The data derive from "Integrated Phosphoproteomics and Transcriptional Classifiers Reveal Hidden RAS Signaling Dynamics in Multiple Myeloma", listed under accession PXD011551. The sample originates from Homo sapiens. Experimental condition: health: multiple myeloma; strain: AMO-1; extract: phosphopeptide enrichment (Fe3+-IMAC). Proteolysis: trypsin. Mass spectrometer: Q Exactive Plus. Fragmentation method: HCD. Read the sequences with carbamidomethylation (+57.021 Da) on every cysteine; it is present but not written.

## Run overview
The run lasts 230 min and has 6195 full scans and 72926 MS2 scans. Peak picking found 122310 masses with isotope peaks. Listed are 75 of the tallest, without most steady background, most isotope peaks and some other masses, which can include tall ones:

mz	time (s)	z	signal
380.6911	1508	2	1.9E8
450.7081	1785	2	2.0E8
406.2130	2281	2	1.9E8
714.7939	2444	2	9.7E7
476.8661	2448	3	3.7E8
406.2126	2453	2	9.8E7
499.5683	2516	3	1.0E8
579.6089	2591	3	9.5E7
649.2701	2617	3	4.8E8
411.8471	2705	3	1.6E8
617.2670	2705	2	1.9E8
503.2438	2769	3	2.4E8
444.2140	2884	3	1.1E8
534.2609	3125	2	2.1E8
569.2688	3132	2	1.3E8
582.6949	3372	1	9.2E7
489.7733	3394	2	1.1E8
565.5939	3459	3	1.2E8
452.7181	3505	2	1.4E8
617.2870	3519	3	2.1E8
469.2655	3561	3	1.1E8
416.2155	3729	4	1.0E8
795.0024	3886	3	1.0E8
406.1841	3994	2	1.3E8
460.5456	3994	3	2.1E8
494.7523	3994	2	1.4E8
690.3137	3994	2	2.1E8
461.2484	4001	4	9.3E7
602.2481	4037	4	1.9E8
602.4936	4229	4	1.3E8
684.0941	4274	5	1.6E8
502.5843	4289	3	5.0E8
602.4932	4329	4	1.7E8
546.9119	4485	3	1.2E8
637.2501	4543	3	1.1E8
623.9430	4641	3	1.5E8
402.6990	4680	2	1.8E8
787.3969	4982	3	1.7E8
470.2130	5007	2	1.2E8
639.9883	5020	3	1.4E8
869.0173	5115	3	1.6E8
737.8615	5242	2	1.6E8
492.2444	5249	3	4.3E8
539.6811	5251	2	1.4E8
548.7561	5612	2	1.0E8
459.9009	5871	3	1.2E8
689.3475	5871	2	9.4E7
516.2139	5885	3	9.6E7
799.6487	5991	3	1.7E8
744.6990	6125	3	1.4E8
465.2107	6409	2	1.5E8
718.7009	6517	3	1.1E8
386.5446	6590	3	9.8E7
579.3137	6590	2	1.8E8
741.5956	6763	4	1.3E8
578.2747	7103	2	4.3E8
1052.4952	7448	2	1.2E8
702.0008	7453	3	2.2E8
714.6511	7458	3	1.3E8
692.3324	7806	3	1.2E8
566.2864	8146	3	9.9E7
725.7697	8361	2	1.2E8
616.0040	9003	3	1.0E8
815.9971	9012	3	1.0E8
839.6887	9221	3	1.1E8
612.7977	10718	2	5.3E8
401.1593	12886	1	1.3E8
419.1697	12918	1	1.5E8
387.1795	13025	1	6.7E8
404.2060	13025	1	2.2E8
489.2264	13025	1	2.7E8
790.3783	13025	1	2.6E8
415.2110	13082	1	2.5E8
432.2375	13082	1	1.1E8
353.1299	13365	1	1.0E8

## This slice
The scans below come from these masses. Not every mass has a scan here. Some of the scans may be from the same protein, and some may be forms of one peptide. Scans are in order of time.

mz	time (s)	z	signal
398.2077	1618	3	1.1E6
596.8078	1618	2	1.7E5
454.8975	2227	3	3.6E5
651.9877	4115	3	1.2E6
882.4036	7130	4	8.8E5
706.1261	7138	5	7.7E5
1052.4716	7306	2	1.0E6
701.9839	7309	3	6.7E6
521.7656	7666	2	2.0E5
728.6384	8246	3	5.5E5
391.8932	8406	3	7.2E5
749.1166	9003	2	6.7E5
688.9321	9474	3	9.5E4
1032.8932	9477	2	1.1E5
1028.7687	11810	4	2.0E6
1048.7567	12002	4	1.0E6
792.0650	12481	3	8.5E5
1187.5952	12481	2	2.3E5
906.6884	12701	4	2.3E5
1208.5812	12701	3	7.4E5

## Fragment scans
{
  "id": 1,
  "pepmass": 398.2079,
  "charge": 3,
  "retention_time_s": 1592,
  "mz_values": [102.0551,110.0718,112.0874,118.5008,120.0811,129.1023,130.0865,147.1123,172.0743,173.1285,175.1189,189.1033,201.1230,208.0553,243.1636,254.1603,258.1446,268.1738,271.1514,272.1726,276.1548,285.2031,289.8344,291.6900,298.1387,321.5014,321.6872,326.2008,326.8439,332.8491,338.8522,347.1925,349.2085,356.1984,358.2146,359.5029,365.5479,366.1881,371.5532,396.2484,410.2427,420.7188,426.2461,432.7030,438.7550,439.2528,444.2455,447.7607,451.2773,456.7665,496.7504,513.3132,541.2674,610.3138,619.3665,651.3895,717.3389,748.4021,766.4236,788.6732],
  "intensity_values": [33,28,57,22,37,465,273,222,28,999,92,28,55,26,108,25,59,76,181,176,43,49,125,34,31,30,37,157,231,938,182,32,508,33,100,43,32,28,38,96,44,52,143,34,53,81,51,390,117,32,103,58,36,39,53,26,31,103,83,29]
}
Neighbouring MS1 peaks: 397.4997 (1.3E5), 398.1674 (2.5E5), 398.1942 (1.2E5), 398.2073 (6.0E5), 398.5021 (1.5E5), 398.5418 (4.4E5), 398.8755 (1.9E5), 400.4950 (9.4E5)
Sequence: SIKRPS[+79.9663]PAEK (0.99)
Protein: Echinoderm microtubule-associated protein-like 4 (EML4, Q9HC35)
Interpreted peaks:
102.06	imm. E
112.09	imm. R-NH3
129.10	y1-H2O+
130.09	y1-NH3+
147.11	y1+
173.13	a2+
201.12	b2+
243.16	b4++
258.14	y2-H2O+
276.15	y2+
291.69	b5++
298.14	internal PAE
326.20	b6-H3PO4++
347.19	y3+
365.55	precursor-H3PO4+++
366.19	b6-H2O++
410.24	b8-H3PO4++
432.70	y7++
444.25	y4+
447.76	y8-H3PO4++
496.75	y8++
610.31	y6-H3PO4+
651.39	b6-H3PO4+
766.42	y7-H3PO4+

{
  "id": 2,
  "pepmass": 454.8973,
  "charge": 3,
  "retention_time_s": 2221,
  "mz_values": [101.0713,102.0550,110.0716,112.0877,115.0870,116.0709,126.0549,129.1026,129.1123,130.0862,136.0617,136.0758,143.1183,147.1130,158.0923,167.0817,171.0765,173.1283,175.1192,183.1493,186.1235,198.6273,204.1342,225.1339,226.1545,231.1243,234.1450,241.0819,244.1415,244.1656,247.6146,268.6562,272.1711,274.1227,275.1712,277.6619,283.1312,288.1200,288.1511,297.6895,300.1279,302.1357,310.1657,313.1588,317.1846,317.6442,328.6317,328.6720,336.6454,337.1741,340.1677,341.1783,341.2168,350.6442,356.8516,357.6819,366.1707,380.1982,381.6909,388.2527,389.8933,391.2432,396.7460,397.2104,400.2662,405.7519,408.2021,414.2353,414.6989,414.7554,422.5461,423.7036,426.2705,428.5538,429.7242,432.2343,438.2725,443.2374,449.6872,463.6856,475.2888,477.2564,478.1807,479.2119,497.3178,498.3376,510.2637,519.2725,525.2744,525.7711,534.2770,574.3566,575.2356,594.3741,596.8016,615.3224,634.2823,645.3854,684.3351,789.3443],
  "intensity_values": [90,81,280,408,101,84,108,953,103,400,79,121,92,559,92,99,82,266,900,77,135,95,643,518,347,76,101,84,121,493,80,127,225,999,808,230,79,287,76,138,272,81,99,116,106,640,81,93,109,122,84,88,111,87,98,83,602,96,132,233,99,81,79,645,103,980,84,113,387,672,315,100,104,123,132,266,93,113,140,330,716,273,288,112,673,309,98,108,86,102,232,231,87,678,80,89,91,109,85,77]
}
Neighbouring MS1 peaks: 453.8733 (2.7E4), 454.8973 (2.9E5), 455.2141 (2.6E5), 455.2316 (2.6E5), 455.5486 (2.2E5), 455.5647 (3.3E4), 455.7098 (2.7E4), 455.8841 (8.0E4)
Sequence: KPS[+79.9663]HTSAVSIAGK (0.60); else KPSHTS[+79.9663]AVSIAGK (0.20); else KPSHT[+79.9663]SAVSIAGK (0.15)
Protein: Echinoderm microtubule-associated protein-like 4 (EML4, Q9HC35)
Interpreted peaks under the best match:
110.07	imm. H
129.10	y1-H2O+
130.09	y1-NH3+
147.11	y1+
186.12	y2-H2O+
204.13	y2+
226.15	b2+
275.17	y3+
350.64	b6-H2O++
388.25	y4+
432.23	b4-H3PO4+
475.29	y5+
477.26	y10-NH3++
479.21	b9-H2O++
574.36	y6+
645.39	y7+

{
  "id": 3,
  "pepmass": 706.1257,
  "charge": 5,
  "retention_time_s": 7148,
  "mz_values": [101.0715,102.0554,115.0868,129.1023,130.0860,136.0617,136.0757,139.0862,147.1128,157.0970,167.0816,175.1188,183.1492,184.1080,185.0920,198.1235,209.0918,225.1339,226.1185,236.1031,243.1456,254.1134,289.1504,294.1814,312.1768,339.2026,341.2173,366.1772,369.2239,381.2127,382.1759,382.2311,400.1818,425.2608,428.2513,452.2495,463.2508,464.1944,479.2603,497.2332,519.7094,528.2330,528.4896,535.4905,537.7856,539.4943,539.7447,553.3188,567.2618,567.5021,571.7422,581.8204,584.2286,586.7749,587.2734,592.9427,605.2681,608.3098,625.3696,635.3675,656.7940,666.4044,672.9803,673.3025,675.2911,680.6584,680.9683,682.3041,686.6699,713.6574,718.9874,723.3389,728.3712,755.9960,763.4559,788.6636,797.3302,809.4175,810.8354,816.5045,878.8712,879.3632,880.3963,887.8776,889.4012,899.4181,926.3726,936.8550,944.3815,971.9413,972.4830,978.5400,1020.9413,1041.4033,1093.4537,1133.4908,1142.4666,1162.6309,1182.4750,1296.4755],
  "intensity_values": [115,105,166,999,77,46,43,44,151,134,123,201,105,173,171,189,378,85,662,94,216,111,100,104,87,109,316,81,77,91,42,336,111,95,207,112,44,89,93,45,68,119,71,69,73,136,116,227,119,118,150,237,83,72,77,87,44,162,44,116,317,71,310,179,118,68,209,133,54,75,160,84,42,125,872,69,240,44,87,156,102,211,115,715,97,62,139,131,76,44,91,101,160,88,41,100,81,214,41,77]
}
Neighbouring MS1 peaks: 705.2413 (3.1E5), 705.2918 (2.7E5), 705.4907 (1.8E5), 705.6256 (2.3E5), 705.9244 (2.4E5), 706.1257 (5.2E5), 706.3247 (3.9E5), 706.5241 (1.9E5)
Sequence: KEESHSNDQSPQIRAS[+79.9663]PS[+79.9663]PQPSSQPLQIHR via the M+1 peak (0.75); else KEESHSNDQS[+79.9663]PQIRAS[+79.9663]PSPQPSSQPLQIHR via the M+1 peak (0.05); else KEESHSNDQS[+79.9663]PQIRASPS[+79.9663]PQPSSQPLQIHR via the M+1 peak (0.05); else none of these (0.15)
Protein: Echinoderm microtubule-associated protein-like 4 (EML4, Q9HC35)
Interpreted peaks under the best match:
101.07	imm. Q
102.06	imm. E
175.12	y1+
185.09	b3-H2O++
312.18	y2+
339.20	internal PQI
382.23	y6++
400.18	internal QPSS
425.26	y3+
463.25	y12+++
464.19	b8++
497.23	internal PQPSS
519.71	b9-NH3++
553.32	y4+
571.74	b10++
581.82	y10++
666.40	y5+
675.29	b12-H2O++
763.46	y6+
788.66	b20+++
978.54	y8+
1020.94	b18-H3PO4++
1133.49	b20-H3PO4++
1142.47	b10+
1162.63	y10+
1182.48	b20++

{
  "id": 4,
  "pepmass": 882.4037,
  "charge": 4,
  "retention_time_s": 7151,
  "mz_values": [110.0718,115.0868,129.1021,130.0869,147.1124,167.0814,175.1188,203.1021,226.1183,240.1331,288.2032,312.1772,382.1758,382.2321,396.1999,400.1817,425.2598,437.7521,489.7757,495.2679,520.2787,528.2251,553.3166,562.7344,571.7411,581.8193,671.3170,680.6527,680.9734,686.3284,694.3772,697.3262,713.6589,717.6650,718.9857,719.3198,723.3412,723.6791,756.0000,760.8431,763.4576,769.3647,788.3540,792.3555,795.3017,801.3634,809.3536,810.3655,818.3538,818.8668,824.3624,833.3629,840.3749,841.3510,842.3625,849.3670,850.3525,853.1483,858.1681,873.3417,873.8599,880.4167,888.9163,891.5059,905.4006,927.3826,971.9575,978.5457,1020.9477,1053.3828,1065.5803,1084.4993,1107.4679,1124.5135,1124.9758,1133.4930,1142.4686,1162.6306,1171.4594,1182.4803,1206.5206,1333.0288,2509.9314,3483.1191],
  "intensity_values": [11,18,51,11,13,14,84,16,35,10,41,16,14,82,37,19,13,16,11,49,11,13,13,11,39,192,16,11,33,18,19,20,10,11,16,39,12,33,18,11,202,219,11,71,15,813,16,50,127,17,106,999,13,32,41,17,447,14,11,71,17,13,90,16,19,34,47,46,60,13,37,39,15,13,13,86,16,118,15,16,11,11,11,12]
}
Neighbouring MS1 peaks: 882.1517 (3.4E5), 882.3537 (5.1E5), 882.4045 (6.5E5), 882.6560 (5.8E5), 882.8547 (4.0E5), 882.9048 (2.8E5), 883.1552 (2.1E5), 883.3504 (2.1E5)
Sequence: KEESHSNDQSPQIRAS[+79.9663]PS[+79.9663]PQPSSQPLQIHR via the M+1 peak (0.80); else KEESHSNDQS[+79.9663]PQIRASPS[+79.9663]PQPSSQPLQIHR via the M+1 peak (0.05)
Protein: Echinoderm microtubule-associated protein-like 4 (EML4, Q9HC35)
Interpreted peaks under the best match:
110.07	imm. H
175.12	y1+
240.13	b2-H2O+
312.18	y2+
382.23	y6++
400.18	internal QPSS
425.26	y3+
437.75	y7-NH3++
489.78	y8++
528.23	b9++
553.32	y4+
562.73	b10-H2O++
571.74	b10++
581.82	y10++
694.38	y12++
763.46	y6+
769.36	y13-NH3++
810.37	b14-NH3++
888.92	b16-H3PO4++
891.51	y7+
927.38	b8+
978.55	y8+
1020.95	b18-H3PO4++
1065.58	y9+
1133.49	b20-H3PO4++
1142.47	b10+
1162.63	y10+
1182.48	b20++

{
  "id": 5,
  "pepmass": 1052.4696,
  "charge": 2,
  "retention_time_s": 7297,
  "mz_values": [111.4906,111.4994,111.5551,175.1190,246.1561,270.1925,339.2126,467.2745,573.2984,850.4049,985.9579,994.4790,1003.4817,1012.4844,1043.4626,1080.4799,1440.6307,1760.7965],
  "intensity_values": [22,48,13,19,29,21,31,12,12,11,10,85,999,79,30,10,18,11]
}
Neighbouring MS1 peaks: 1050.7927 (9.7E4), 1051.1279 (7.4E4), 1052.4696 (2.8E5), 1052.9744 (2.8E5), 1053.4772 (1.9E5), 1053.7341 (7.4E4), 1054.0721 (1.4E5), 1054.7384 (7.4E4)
Sequence: RIS[+79.9663]QVSSGETEYNPTEAR (0.98)
Protein: Neurobeachin-like protein 2 (NBEAL2, Q6ZNJ1)
Interpreted peaks:
175.12	y1+
246.16	y2+
270.19	b2+
339.21	b3-H3PO4+
467.27	b4-H3PO4+
573.30	y5+
850.40	y7+
1003.48	precursor-H3PO4++
1043.46	precursor-H2O++
1440.63	y13+
1760.80	b16-H3PO4+

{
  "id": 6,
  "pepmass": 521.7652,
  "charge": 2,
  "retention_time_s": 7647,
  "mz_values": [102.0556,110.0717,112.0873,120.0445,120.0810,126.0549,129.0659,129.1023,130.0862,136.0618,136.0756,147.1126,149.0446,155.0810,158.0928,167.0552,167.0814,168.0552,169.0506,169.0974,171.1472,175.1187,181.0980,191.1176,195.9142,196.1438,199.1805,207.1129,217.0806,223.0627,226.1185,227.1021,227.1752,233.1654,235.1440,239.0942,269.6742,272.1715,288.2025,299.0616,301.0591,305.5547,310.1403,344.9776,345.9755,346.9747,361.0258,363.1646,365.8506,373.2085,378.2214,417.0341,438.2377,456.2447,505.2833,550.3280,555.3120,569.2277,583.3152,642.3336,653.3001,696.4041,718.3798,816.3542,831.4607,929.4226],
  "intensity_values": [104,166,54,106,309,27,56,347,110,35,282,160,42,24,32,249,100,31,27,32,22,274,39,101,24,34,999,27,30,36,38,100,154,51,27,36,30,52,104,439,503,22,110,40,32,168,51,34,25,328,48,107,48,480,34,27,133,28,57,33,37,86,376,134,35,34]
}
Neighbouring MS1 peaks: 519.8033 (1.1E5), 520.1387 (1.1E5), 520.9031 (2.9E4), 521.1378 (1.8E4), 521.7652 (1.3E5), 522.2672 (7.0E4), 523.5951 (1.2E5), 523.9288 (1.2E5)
Sequence: LLYVT[+79.9663]PEK (0.85); else LIYVT[+79.9663]PEK (0.10)
Protein: RecQ-like DNA helicase BLM (BLM, P54132) (or a close relative)
Interpreted peaks under the best match:
102.06	imm. E
129.10	y1-H2O+
130.09	y1-NH3+
136.08	imm. Y
147.11	y1+
199.18	a2+
227.10	internal PE
227.18	b2+
373.21	y3+
456.24	y4-H3PO4+
555.31	y5-H3PO4+
718.38	y6-H3PO4+
816.35	y6+
831.46	y7-H3PO4+

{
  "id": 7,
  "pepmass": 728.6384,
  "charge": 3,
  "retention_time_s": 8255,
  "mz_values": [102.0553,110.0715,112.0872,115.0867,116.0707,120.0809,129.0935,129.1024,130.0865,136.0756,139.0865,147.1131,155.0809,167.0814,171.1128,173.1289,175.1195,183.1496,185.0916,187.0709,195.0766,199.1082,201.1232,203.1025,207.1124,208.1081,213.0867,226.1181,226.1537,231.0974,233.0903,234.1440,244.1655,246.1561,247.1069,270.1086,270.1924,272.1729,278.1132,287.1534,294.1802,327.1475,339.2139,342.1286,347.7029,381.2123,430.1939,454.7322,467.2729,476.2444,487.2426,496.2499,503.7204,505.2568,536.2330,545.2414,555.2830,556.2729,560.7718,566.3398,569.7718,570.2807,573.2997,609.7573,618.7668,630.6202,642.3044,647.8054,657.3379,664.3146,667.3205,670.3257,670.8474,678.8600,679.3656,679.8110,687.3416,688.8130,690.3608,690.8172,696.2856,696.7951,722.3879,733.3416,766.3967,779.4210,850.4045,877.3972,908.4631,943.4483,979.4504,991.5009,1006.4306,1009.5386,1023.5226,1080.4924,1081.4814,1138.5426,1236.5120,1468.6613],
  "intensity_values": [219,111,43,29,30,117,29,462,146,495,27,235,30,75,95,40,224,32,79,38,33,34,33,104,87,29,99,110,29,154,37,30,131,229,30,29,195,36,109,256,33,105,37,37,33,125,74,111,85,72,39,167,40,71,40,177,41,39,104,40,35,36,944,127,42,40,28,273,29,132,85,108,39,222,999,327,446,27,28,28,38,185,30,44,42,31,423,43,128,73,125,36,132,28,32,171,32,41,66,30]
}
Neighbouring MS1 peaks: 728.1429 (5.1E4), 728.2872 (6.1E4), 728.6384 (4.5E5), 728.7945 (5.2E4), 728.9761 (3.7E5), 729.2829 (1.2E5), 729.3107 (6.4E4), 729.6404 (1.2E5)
Relative to scan 5, the neutral mass is about 79.97 Da heavier. Shared peaks include that scan's b2+, y1+, y2+, y5+ and y7+.
Sequence: RIS[+79.9663]QVS[+79.9663]SGETEYNPTEAR (0.70); else RIS[+79.9663]QVSS[+79.9663]GETEYNPTEAR (0.30)
Protein: Neurobeachin-like protein 2 (NBEAL2, Q6ZNJ1)
Interpreted peaks under the best match:
102.06	imm. E
112.09	imm. R-NH3
136.08	imm. Y
175.12	y1+
246.16	y2+
270.19	b2+
287.15	y5++
339.21	b3-H3PO4+
467.27	b4-H3PO4+
476.24	y4+
503.72	b9-H3PO4++
555.28	y5-H2O+
556.27	y5-NH3+
566.34	b5-H3PO4+
573.30	y5+
618.77	b11-H3PO4++
664.31	b5+
687.34	y6+
733.34	b6-H3PO4+
850.40	y7+
877.40	b8-H3PO4+
979.45	y8+
1006.43	b9-H3PO4+
1080.49	y9+

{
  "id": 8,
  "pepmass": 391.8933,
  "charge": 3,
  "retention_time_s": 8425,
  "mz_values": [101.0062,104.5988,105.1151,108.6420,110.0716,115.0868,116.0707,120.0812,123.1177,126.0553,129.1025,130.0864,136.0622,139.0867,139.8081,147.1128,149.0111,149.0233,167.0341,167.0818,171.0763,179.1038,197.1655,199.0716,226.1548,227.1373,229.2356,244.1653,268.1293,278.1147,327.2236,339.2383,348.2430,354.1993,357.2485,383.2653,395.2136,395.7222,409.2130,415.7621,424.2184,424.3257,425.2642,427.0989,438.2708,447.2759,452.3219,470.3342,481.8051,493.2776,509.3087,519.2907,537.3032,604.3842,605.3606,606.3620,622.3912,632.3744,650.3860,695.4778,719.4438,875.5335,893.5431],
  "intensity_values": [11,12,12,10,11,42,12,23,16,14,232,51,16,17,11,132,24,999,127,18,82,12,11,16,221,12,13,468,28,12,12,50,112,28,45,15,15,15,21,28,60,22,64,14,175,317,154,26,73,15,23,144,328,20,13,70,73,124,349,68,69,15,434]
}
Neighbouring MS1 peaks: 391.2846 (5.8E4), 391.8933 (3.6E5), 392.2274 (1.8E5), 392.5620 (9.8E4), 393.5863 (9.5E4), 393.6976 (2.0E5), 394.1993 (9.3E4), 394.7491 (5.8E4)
Sequence: IPS[+79.9663]TPKLIPK (0.70); else IPST[+79.9663]PKLIPK (0.30)
Protein: Echinoderm microtubule-associated protein-like 4 (EML4, Q9HC35)
Interpreted peaks under the best match:
129.10	y1-H2O+
130.09	y1-NH3+
147.11	y1+
226.15	y2-H2O+
227.14	y2-NH3+
244.17	y2+
339.24	y3-H2O+
348.24	y6++
354.20	y9+++
357.25	y3+
409.21	b7++
452.32	y4-H2O+
470.33	y4+
481.81	y9-H3PO4++
606.36	b6-H3PO4+
695.48	y6+
719.44	b7-H3PO4+

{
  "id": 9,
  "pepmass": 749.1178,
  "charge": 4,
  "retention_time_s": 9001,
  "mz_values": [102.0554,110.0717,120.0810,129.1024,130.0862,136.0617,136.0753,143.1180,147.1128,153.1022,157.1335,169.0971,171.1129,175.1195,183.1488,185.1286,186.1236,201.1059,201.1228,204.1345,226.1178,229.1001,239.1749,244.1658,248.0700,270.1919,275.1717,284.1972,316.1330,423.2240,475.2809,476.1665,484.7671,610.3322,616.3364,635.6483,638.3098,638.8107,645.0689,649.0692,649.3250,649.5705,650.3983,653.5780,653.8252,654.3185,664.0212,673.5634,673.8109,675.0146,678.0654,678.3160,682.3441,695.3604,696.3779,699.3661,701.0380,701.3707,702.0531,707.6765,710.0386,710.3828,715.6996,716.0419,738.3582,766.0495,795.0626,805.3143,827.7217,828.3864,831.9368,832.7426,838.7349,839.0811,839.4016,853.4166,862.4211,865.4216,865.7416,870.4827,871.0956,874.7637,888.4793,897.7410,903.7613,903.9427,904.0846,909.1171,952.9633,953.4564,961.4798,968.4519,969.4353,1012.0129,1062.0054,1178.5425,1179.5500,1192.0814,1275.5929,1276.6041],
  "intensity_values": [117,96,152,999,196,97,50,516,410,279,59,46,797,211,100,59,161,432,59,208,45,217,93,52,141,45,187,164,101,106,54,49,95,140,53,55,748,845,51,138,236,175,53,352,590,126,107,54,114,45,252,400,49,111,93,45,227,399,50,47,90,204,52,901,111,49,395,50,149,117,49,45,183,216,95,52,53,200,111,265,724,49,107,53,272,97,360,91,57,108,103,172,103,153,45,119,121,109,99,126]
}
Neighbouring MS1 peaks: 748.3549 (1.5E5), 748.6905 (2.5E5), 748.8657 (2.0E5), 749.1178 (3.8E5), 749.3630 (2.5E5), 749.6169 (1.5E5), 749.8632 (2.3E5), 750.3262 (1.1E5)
Sequence: AVIPMSCITN[+0.9840]GSGANRKPS[+79.9663]HTSAVSIAGK via the M+1 peak (0.70); else AVIPMSCITNGSGAN[+0.9840]RKPS[+79.9663]HTSAVSIAGK via the M+1 peak (0.10); else none of these (0.20)
Protein: Echinoderm microtubule-associated protein-like 4 (EML4, Q9HC35)
Interpreted peaks under the best match:
110.07	imm. H
129.10	y1-H2O+
130.09	y1-NH3+
143.12	a2+
147.11	y1+
153.10	b2-H2O+
171.11	b2+
186.12	y2-H2O+
204.13	y2+
275.17	y3+
284.20	b3+
316.13	internal PMS
475.28	y5+
476.17	internal PMSC
635.65	y19+++
678.07	y26++++
678.32	y26++++ isotope
707.68	y21+++
827.72	y24+++
903.76	y26+++
952.96	y19++
953.46	y19++ isotope
1012.01	y21-H3PO4++
1192.08	y24-H3PO4++

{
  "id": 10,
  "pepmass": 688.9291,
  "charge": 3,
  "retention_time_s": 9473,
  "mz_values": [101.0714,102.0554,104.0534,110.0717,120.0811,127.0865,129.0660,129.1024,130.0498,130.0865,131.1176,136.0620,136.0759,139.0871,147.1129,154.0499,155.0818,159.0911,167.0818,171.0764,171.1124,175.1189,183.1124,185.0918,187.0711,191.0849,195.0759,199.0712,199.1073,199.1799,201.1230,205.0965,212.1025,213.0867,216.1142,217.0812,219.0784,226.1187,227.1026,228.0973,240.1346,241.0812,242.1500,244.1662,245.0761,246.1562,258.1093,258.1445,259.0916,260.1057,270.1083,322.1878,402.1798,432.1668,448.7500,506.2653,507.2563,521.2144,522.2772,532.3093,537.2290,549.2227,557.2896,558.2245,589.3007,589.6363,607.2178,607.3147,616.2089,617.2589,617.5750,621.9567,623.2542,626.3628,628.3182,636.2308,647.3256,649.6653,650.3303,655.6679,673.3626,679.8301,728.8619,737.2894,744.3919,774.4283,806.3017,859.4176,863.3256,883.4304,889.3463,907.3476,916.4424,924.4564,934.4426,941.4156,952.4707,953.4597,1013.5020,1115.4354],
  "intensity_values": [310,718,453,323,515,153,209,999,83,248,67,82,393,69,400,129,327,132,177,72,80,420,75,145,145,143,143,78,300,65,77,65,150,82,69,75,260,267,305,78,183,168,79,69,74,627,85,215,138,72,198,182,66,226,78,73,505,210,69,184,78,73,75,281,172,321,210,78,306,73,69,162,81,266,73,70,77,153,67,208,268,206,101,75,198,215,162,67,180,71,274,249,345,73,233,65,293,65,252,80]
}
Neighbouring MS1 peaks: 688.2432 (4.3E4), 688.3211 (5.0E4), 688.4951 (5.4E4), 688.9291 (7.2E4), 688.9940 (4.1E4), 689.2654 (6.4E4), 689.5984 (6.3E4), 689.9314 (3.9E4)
Sequence: MSMQELNPETS[+79.9663]TDCDAR (0.85); else MSMQELNPET[+79.9663]STDCDAR (0.10)
Protein: RecQ-like DNA helicase BLM (BLM, P54132)
Interpreted peaks under the best match:
101.07	imm. Q
102.06	imm. E
104.05	imm. M
175.12	y1+
191.08	a2+
219.08	b2+
246.16	y2+
521.21	y4+
607.22	b5+
616.21	y10++
636.23	y5+
737.29	y6+
806.30	y7-H3PO4+
907.35	y8-H3PO4+

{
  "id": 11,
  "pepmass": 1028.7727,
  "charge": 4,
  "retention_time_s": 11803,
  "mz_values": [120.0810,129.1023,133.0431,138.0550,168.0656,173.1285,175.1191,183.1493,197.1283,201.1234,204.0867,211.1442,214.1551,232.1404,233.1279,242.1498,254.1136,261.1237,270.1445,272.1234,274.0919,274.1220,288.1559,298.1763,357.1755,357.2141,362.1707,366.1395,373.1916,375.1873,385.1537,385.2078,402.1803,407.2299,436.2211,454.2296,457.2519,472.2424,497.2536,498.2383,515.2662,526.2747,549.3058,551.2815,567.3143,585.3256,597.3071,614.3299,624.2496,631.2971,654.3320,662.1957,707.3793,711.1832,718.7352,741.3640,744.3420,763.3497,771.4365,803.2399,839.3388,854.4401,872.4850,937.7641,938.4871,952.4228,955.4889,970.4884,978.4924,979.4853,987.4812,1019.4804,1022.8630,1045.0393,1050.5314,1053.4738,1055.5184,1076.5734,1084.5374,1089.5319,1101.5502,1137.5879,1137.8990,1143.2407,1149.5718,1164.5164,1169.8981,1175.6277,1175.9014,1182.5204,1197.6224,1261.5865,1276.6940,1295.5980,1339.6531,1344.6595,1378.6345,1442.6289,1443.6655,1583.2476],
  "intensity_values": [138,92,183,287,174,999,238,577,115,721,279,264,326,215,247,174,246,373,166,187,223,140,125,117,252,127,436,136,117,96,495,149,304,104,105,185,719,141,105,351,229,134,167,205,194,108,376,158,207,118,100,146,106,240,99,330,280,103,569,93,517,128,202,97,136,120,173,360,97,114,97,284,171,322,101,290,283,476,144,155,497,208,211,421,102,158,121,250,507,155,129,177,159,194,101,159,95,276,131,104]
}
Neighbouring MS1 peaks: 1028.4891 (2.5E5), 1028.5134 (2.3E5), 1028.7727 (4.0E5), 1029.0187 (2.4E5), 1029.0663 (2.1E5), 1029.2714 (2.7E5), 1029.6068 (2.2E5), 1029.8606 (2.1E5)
Sequence: TVSSPIPYTPS[+79.9663]PSSSRPISPGLSYASHTVGFTPPTSLTR via the M+2 peak (0.30); else TVSSPIPYT[+79.9663]PSPSSSRPISPGLSYASHTVGFTPPTSLTR via the M+2 peak (0.25); else TVSSPIPYTPSPSSSRPIS[+79.9663]PGLSYASHTVGFTPPTSLTR via the M+2 peak (0.15); else TVSSPIPY[+79.9663]TPSPSSSRPISPGLSYASHTVGFTPPTSLTR via the M+2 peak (0.10); else none of these (0.20)
Protein: Coiled-coil domain-containing protein 6 (CCDC6, Q16204), if the peptide is right
Interpreted peaks under the best match:
120.08	imm. F
173.13	a2+
175.12	y1+
201.12	b2+
254.11	internal SSP-H2O
270.14	b3-H2O+
272.12	internal SSP
288.16	b3+
298.18	internal SPI
357.18	b4-H2O+
362.17	internal PYT
375.19	b4+
385.21	internal SSPI
454.23	b5-H2O+
472.24	b5+
567.31	b6-H2O+
585.33	b6+
707.38	y13++
771.44	y7+
872.49	y8+
1045.04	y20++
1055.52	y30+++
1076.57	y10+
1175.90	y33+++
1261.59	b24-NH3++
1276.69	y12+

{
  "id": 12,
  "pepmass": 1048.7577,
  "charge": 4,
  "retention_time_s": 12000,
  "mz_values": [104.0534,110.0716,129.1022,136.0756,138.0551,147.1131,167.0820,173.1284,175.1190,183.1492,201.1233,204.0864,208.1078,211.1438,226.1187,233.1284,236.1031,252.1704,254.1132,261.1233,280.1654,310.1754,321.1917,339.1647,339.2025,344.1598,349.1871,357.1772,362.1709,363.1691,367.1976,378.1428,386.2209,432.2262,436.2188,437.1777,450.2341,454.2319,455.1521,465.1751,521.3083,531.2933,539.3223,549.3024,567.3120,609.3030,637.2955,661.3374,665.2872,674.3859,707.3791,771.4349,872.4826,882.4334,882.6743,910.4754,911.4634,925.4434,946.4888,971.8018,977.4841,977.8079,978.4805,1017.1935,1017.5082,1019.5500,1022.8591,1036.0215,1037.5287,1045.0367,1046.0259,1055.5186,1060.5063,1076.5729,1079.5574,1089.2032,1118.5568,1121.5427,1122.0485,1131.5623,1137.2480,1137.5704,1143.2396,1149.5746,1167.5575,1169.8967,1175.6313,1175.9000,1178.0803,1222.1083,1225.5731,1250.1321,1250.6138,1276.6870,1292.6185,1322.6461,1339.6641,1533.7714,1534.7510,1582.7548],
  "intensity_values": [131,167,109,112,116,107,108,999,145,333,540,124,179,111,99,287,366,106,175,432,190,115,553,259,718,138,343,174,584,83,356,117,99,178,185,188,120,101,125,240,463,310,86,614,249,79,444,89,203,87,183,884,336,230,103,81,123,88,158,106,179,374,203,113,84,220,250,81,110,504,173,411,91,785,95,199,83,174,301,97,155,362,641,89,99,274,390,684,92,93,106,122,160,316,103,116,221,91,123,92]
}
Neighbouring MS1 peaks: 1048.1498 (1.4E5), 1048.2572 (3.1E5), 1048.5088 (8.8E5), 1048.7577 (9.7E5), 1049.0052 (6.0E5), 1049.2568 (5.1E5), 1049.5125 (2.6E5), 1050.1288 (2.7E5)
Sequence: TVS[+79.9663]SPIPYTPSPSSSRPIS[+79.9663]PGLSYASHTVGFTPPTSLTR via the M+2 peak (0.20); else TVSS[+79.9663]PIPYTPSPS[+79.9663]SSRPISPGLSYASHTVGFTPPTSLTR via the M+2 peak (0.20); else TVS[+79.9663]SPIPYTPS[+79.9663]PSSSRPISPGLSYASHTVGFTPPTSLTR via the M+2 peak (0.20); else TVS[+79.9663]SPIPYT[+79.9663]PSPSSSRPISPGLSYASHTVGFTPPTSLTR via the M+2 peak (0.10); else none of these (0.30)
Protein: Coiled-coil domain-containing protein 6 (CCDC6, Q16204), if the peptide is right
Interpreted peaks under the best match:
110.07	imm. H
136.08	imm. Y
173.13	a2+
175.12	y1+
201.12	b2+
280.17	y5-H2O++
344.16	internal PYT-H2O
357.18	b4-H3PO4+
362.17	internal PYT
378.14	internal PIS[+79.9663]
386.22	y7++
454.23	b5-H3PO4+
455.15	b4+
465.18	internal S[+79.9663]SPI
567.31	b6-H3PO4+
637.30	a6+
665.29	b6+
674.39	y6+
707.38	y13++
771.43	y7+
872.48	y8+
911.46	y17++
1019.55	y9+
1045.04	y20++
1055.52	y30+++
1076.57	y10+
1079.56	y21-H3PO4++
1089.20	y31+++
1175.63	y11+
1175.90	y33+++
1276.69	y12+
1533.77	y30-H3PO4++

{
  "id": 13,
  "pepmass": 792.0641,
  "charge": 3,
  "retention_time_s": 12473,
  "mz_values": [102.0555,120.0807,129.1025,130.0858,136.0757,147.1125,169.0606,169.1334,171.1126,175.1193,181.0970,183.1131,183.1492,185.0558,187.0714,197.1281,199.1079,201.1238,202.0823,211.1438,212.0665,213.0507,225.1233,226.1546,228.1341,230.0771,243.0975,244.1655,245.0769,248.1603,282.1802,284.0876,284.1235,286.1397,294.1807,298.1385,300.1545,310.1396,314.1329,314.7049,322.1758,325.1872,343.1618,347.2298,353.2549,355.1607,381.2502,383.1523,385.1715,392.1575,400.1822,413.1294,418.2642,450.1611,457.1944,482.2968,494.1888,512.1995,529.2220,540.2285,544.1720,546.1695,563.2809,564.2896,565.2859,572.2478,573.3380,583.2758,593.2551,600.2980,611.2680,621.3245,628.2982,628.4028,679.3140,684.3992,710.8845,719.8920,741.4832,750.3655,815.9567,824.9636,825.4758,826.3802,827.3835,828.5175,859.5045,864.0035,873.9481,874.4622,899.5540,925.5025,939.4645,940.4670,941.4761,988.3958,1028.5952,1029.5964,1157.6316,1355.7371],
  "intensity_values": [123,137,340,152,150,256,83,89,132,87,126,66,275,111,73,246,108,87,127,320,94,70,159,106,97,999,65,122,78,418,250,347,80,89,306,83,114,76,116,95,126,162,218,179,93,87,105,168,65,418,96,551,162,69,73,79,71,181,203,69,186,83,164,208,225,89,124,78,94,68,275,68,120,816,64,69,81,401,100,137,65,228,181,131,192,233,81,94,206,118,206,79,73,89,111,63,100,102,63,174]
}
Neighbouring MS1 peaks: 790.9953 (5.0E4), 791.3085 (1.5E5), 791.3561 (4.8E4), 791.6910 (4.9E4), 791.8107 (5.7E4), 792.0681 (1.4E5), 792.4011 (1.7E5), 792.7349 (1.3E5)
Sequence: DNLGEVPLT[+79.9663]PTEEASLPLAVTK (0.95)
Protein: Neurobeachin-like protein 2 (NBEAL2, Q6ZNJ1)
Interpreted peaks:
102.06	imm. E
129.10	y1-H2O+
130.09	y1-NH3+
147.11	y1+
169.06	internal GE-H2O
169.13	internal VP-CO
171.11	internal LG
181.10	internal PT-H2O
183.15	internal PL-CO
187.07	internal GE
197.13	internal VP
199.11	internal PT
201.12	y4-NH3++
202.08	a2+
211.14	internal PL
212.07	b2-H2O+
213.05	b2-NH3+
228.13	internal NL
230.08	b2+
248.16	y2+
282.18	internal PLA
286.14	internal GEV
300.15	internal LGE
314.70	y6++
343.16	b3+
347.23	y3+
381.25	internal PLAV
383.15	b4-NH3+
392.16	internal PLT[+79.9663]
400.18	b4+
418.26	y4+
457.19	internal PTEE
482.30	internal PLAVT
512.20	b5-NH3+
529.22	b5+
600.30	a6+
611.27	b6-NH3+
628.30	b6+
628.40	y6+
719.89	y14-H3PO4++
741.48	y7+
824.96	y16-H3PO4++
828.52	y8+
873.95	y16++
899.55	y9+
1028.60	y10+
1029.60	y10+ isotope
1157.63	y11+
1355.74	y13+

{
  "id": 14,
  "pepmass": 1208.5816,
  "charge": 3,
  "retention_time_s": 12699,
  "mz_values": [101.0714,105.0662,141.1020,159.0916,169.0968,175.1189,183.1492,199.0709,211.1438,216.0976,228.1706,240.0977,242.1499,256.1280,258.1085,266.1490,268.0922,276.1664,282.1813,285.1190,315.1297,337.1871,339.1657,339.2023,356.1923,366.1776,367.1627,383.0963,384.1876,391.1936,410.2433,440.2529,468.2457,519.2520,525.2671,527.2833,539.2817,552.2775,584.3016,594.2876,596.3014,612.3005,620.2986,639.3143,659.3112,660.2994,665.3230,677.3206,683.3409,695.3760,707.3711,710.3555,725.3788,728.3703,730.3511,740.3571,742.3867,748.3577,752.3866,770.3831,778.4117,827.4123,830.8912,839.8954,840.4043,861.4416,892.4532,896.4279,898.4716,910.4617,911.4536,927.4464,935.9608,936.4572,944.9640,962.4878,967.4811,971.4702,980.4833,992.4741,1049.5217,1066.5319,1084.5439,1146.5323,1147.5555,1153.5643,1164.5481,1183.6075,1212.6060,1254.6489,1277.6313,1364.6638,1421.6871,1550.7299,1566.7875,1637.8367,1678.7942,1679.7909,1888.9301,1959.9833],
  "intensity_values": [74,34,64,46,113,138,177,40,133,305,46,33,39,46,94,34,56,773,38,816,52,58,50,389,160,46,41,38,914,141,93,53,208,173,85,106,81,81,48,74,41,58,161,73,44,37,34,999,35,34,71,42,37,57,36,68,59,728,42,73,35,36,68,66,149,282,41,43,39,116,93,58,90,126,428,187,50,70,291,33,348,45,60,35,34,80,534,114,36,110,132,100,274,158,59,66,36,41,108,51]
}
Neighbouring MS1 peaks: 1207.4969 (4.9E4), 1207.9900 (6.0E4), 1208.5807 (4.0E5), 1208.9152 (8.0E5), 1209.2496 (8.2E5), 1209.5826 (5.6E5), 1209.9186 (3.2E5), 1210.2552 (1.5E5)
Sequence: SQS[+79.9663]VPASTGLGWGSGLVAPLQEGSIDSTLAGTQDTR (0.90)
Protein: Neurobeachin-like protein 2 (NBEAL2, Q6ZNJ1)
Interpreted peaks:
101.07	imm. Q
141.10	internal PA-CO
159.09	imm. W
169.10	internal PA
175.12	y1+
183.15	internal PL-CO
199.07	b2-NH3+
211.14	internal PL
216.10	b2+
240.10	internal QE-H2O
242.15	internal LQ
256.13	internal PAS
258.11	internal QE
276.17	y2+
282.18	internal APL
285.12	b3-H3PO4+
315.13	internal QEG
339.17	y6++
339.20	internal PLQ
383.10	b3+
384.19	b4-H3PO4+
391.19	y3+
468.25	internal PLQE
519.25	y4+
525.27	y10++
527.28	internal PASTGL
552.28	b6-H3PO4+
612.30	internal PLQEGS
620.30	y5+
639.31	y12++
659.31	y6-H2O+
660.30	y6-NH3+
677.32	y6+
730.35	y7-H2O+
740.36	b8-H3PO4+
748.36	y7+
830.89	y16-H2O++
839.90	y16++
861.44	y8+
910.46	b10-H3PO4+
935.96	y18-H2O++
936.46	y18-NH3++
944.96	y18++
962.49	y9+
967.48	b11-H3PO4+
971.47	y19-H2O++
980.48	y19++
1049.52	y10+
1146.53	y11-H2O+
1153.56	b12-H3PO4+
1164.55	y11+
1277.63	y12+
1364.66	y13+
1421.69	y14+
1550.73	y15+
1566.79	b17-H3PO4+
1637.84	b18-H3PO4+
1678.79	y16+
1679.79	y16+ isotope
1888.93	y18+

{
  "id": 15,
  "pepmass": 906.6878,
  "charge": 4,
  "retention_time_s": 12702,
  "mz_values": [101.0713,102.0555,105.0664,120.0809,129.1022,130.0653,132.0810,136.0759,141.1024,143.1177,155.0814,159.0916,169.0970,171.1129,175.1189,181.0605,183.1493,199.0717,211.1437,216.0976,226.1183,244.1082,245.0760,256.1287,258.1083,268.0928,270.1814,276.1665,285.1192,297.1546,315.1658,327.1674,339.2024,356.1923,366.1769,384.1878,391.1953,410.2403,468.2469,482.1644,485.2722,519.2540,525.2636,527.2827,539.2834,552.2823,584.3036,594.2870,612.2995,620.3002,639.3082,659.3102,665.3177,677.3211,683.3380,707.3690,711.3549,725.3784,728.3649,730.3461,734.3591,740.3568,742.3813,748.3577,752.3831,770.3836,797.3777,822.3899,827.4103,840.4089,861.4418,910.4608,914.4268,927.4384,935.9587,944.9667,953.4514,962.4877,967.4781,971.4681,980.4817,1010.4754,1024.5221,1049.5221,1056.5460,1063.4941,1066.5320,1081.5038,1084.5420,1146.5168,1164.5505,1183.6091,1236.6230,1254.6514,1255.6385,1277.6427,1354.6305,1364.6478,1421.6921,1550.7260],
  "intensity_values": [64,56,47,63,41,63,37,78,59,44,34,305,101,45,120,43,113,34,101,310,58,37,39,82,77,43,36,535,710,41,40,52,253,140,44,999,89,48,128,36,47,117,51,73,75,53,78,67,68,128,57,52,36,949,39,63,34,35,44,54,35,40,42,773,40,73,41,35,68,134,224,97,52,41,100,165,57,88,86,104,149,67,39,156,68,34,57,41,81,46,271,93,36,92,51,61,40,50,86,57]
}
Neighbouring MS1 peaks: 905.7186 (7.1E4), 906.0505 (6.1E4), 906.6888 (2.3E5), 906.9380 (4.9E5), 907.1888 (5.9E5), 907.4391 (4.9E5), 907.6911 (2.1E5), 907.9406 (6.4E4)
The same neutral mass as scan 14, in a different charge state and at about the same time. Shared peaks include that scan's y10+, y10++, y11+, y12+, y14+, y15+, y18++ and y19++.
Sequence: SQS[+79.9663]VPASTGLGWGSGLVAPLQEGSIDSTLAGTQDTR (0.90)
Protein: Neurobeachin-like protein 2 (NBEAL2, Q6ZNJ1)
Interpreted peaks:
101.07	imm. Q
102.06	imm. E
141.10	internal PA-CO
143.12	internal GL-CO
159.09	imm. W
169.10	internal PA
171.11	internal GL
175.12	y1+
183.15	internal PL-CO
199.07	b2-NH3+
211.14	internal PL
216.10	b2+
244.11	internal GW
256.13	internal PAS
258.11	internal QE
270.18	internal GLV
276.17	y2+
285.12	b3-H3PO4+
315.17	internal GSGL
339.20	internal PLQ
384.19	b4-H3PO4+
391.20	y3+
410.24	internal APLQ
468.25	internal PLQE
482.16	b4+
519.25	y4+
525.26	y10++
527.28	internal PASTGL
552.28	b6-H3PO4+
612.30	internal PLQEGS
620.30	y5+
659.31	y6-H2O+
677.32	y6+
711.35	y14++
730.35	y7-H2O+
740.36	b8-H3PO4+
748.36	y7+
797.38	b9-H3PO4+
861.44	y8+
910.46	b10-H3PO4+
935.96	y18-H2O++
944.97	y18++
962.49	y9+
967.48	b11-H3PO4+
971.47	y19-H2O++
980.48	y19++
1049.52	y10+
1164.55	y11+
1277.64	y12+
1354.63	b15-H3PO4+
1421.69	y14+
1550.73	y15+

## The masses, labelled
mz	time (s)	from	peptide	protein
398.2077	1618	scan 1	SIKRPS[+79.9663]PAEK	EML4
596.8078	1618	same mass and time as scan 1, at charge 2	SIKRPS[+79.9663]PAEK	EML4
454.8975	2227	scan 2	KPS[+79.9663]HTSAVSIAGK (site uncertain)	EML4
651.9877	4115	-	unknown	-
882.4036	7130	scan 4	KEESHSNDQSPQIRAS[+79.9663]PS[+79.9663]PQPSSQPLQIHR via the M+1 peak (site uncertain)	EML4
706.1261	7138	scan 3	KEESHSNDQSPQIRAS[+79.9663]PS[+79.9663]PQPSSQPLQIHR via the M+1 peak (site uncertain)	EML4
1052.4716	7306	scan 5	RIS[+79.9663]QVSSGETEYNPTEAR	NBEAL2
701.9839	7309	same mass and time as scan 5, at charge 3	RIS[+79.9663]QVSSGETEYNPTEAR	NBEAL2
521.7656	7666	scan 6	LLYVT[+79.9663]PEK	BLM (or a close relative)
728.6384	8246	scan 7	RIS[+79.9663]QVS[+79.9663]SGETEYNPTEAR (site uncertain)	NBEAL2
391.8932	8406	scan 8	IPS[+79.9663]TPKLIPK (site uncertain)	EML4
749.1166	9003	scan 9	AVIPMSCITN[+0.9840]GSGANRKPS[+79.9663]HTSAVSIAGK via the M+1 peak (uncertain)	EML4
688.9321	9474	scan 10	MSMQELNPETS[+79.9663]TDCDAR (site uncertain)	BLM
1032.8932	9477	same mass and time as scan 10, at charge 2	MSMQELNPETS[+79.9663]TDCDAR (site uncertain)	BLM
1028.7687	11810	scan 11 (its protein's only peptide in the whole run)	TVSSPIPYTPS[+79.9663]PSSSRPISPGLSYASHTVGFTPPTSLTR via the M+2 peak (only a guess)	CCDC6, if the peptide is right (rests on one peptide)
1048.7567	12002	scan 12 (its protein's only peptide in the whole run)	TVS[+79.9663]SPIPYTPSPSSSRPIS[+79.9663]PGLSYASHTVGFTPPTSLTR via the M+2 peak (only a guess)	CCDC6, if the peptide is right (rests on one peptide)
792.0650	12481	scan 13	DNLGEVPLT[+79.9663]PTEEASLPLAVTK	NBEAL2
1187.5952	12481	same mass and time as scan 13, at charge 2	DNLGEVPLT[+79.9663]PTEEASLPLAVTK	NBEAL2
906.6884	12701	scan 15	SQS[+79.9663]VPASTGLGWGSGLVAPLQEGSIDSTLAGTQDTR	NBEAL2
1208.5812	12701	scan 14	SQS[+79.9663]VPASTGLGWGSGLVAPLQEGSIDSTLAGTQDTR	NBEAL2

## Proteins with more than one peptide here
- Scans 1, 2, 3, 4, 8 and 9: 5 peptides of Echinoderm microtubule-associated protein-like 4 (EML4, Q9HC35). These scans cover residues 76-104, 129-158, 171-180 and 198-207 of its 981 residues.
- Scans 5, 7, 13, 14 and 15: 3 peptides of Neurobeachin-like protein 2 (NBEAL2, Q6ZNJ1). These scans cover residues 757-792, 1859-1880 and 2737-2754 of its 2754 residues.
- Scans 6 and 10: 2 peptides of RecQ-like DNA helicase BLM (BLM, P54132). These scans cover residues 348-364 and 762-769 of its 1417 residues. 1 of the peptides could also come from a close relative.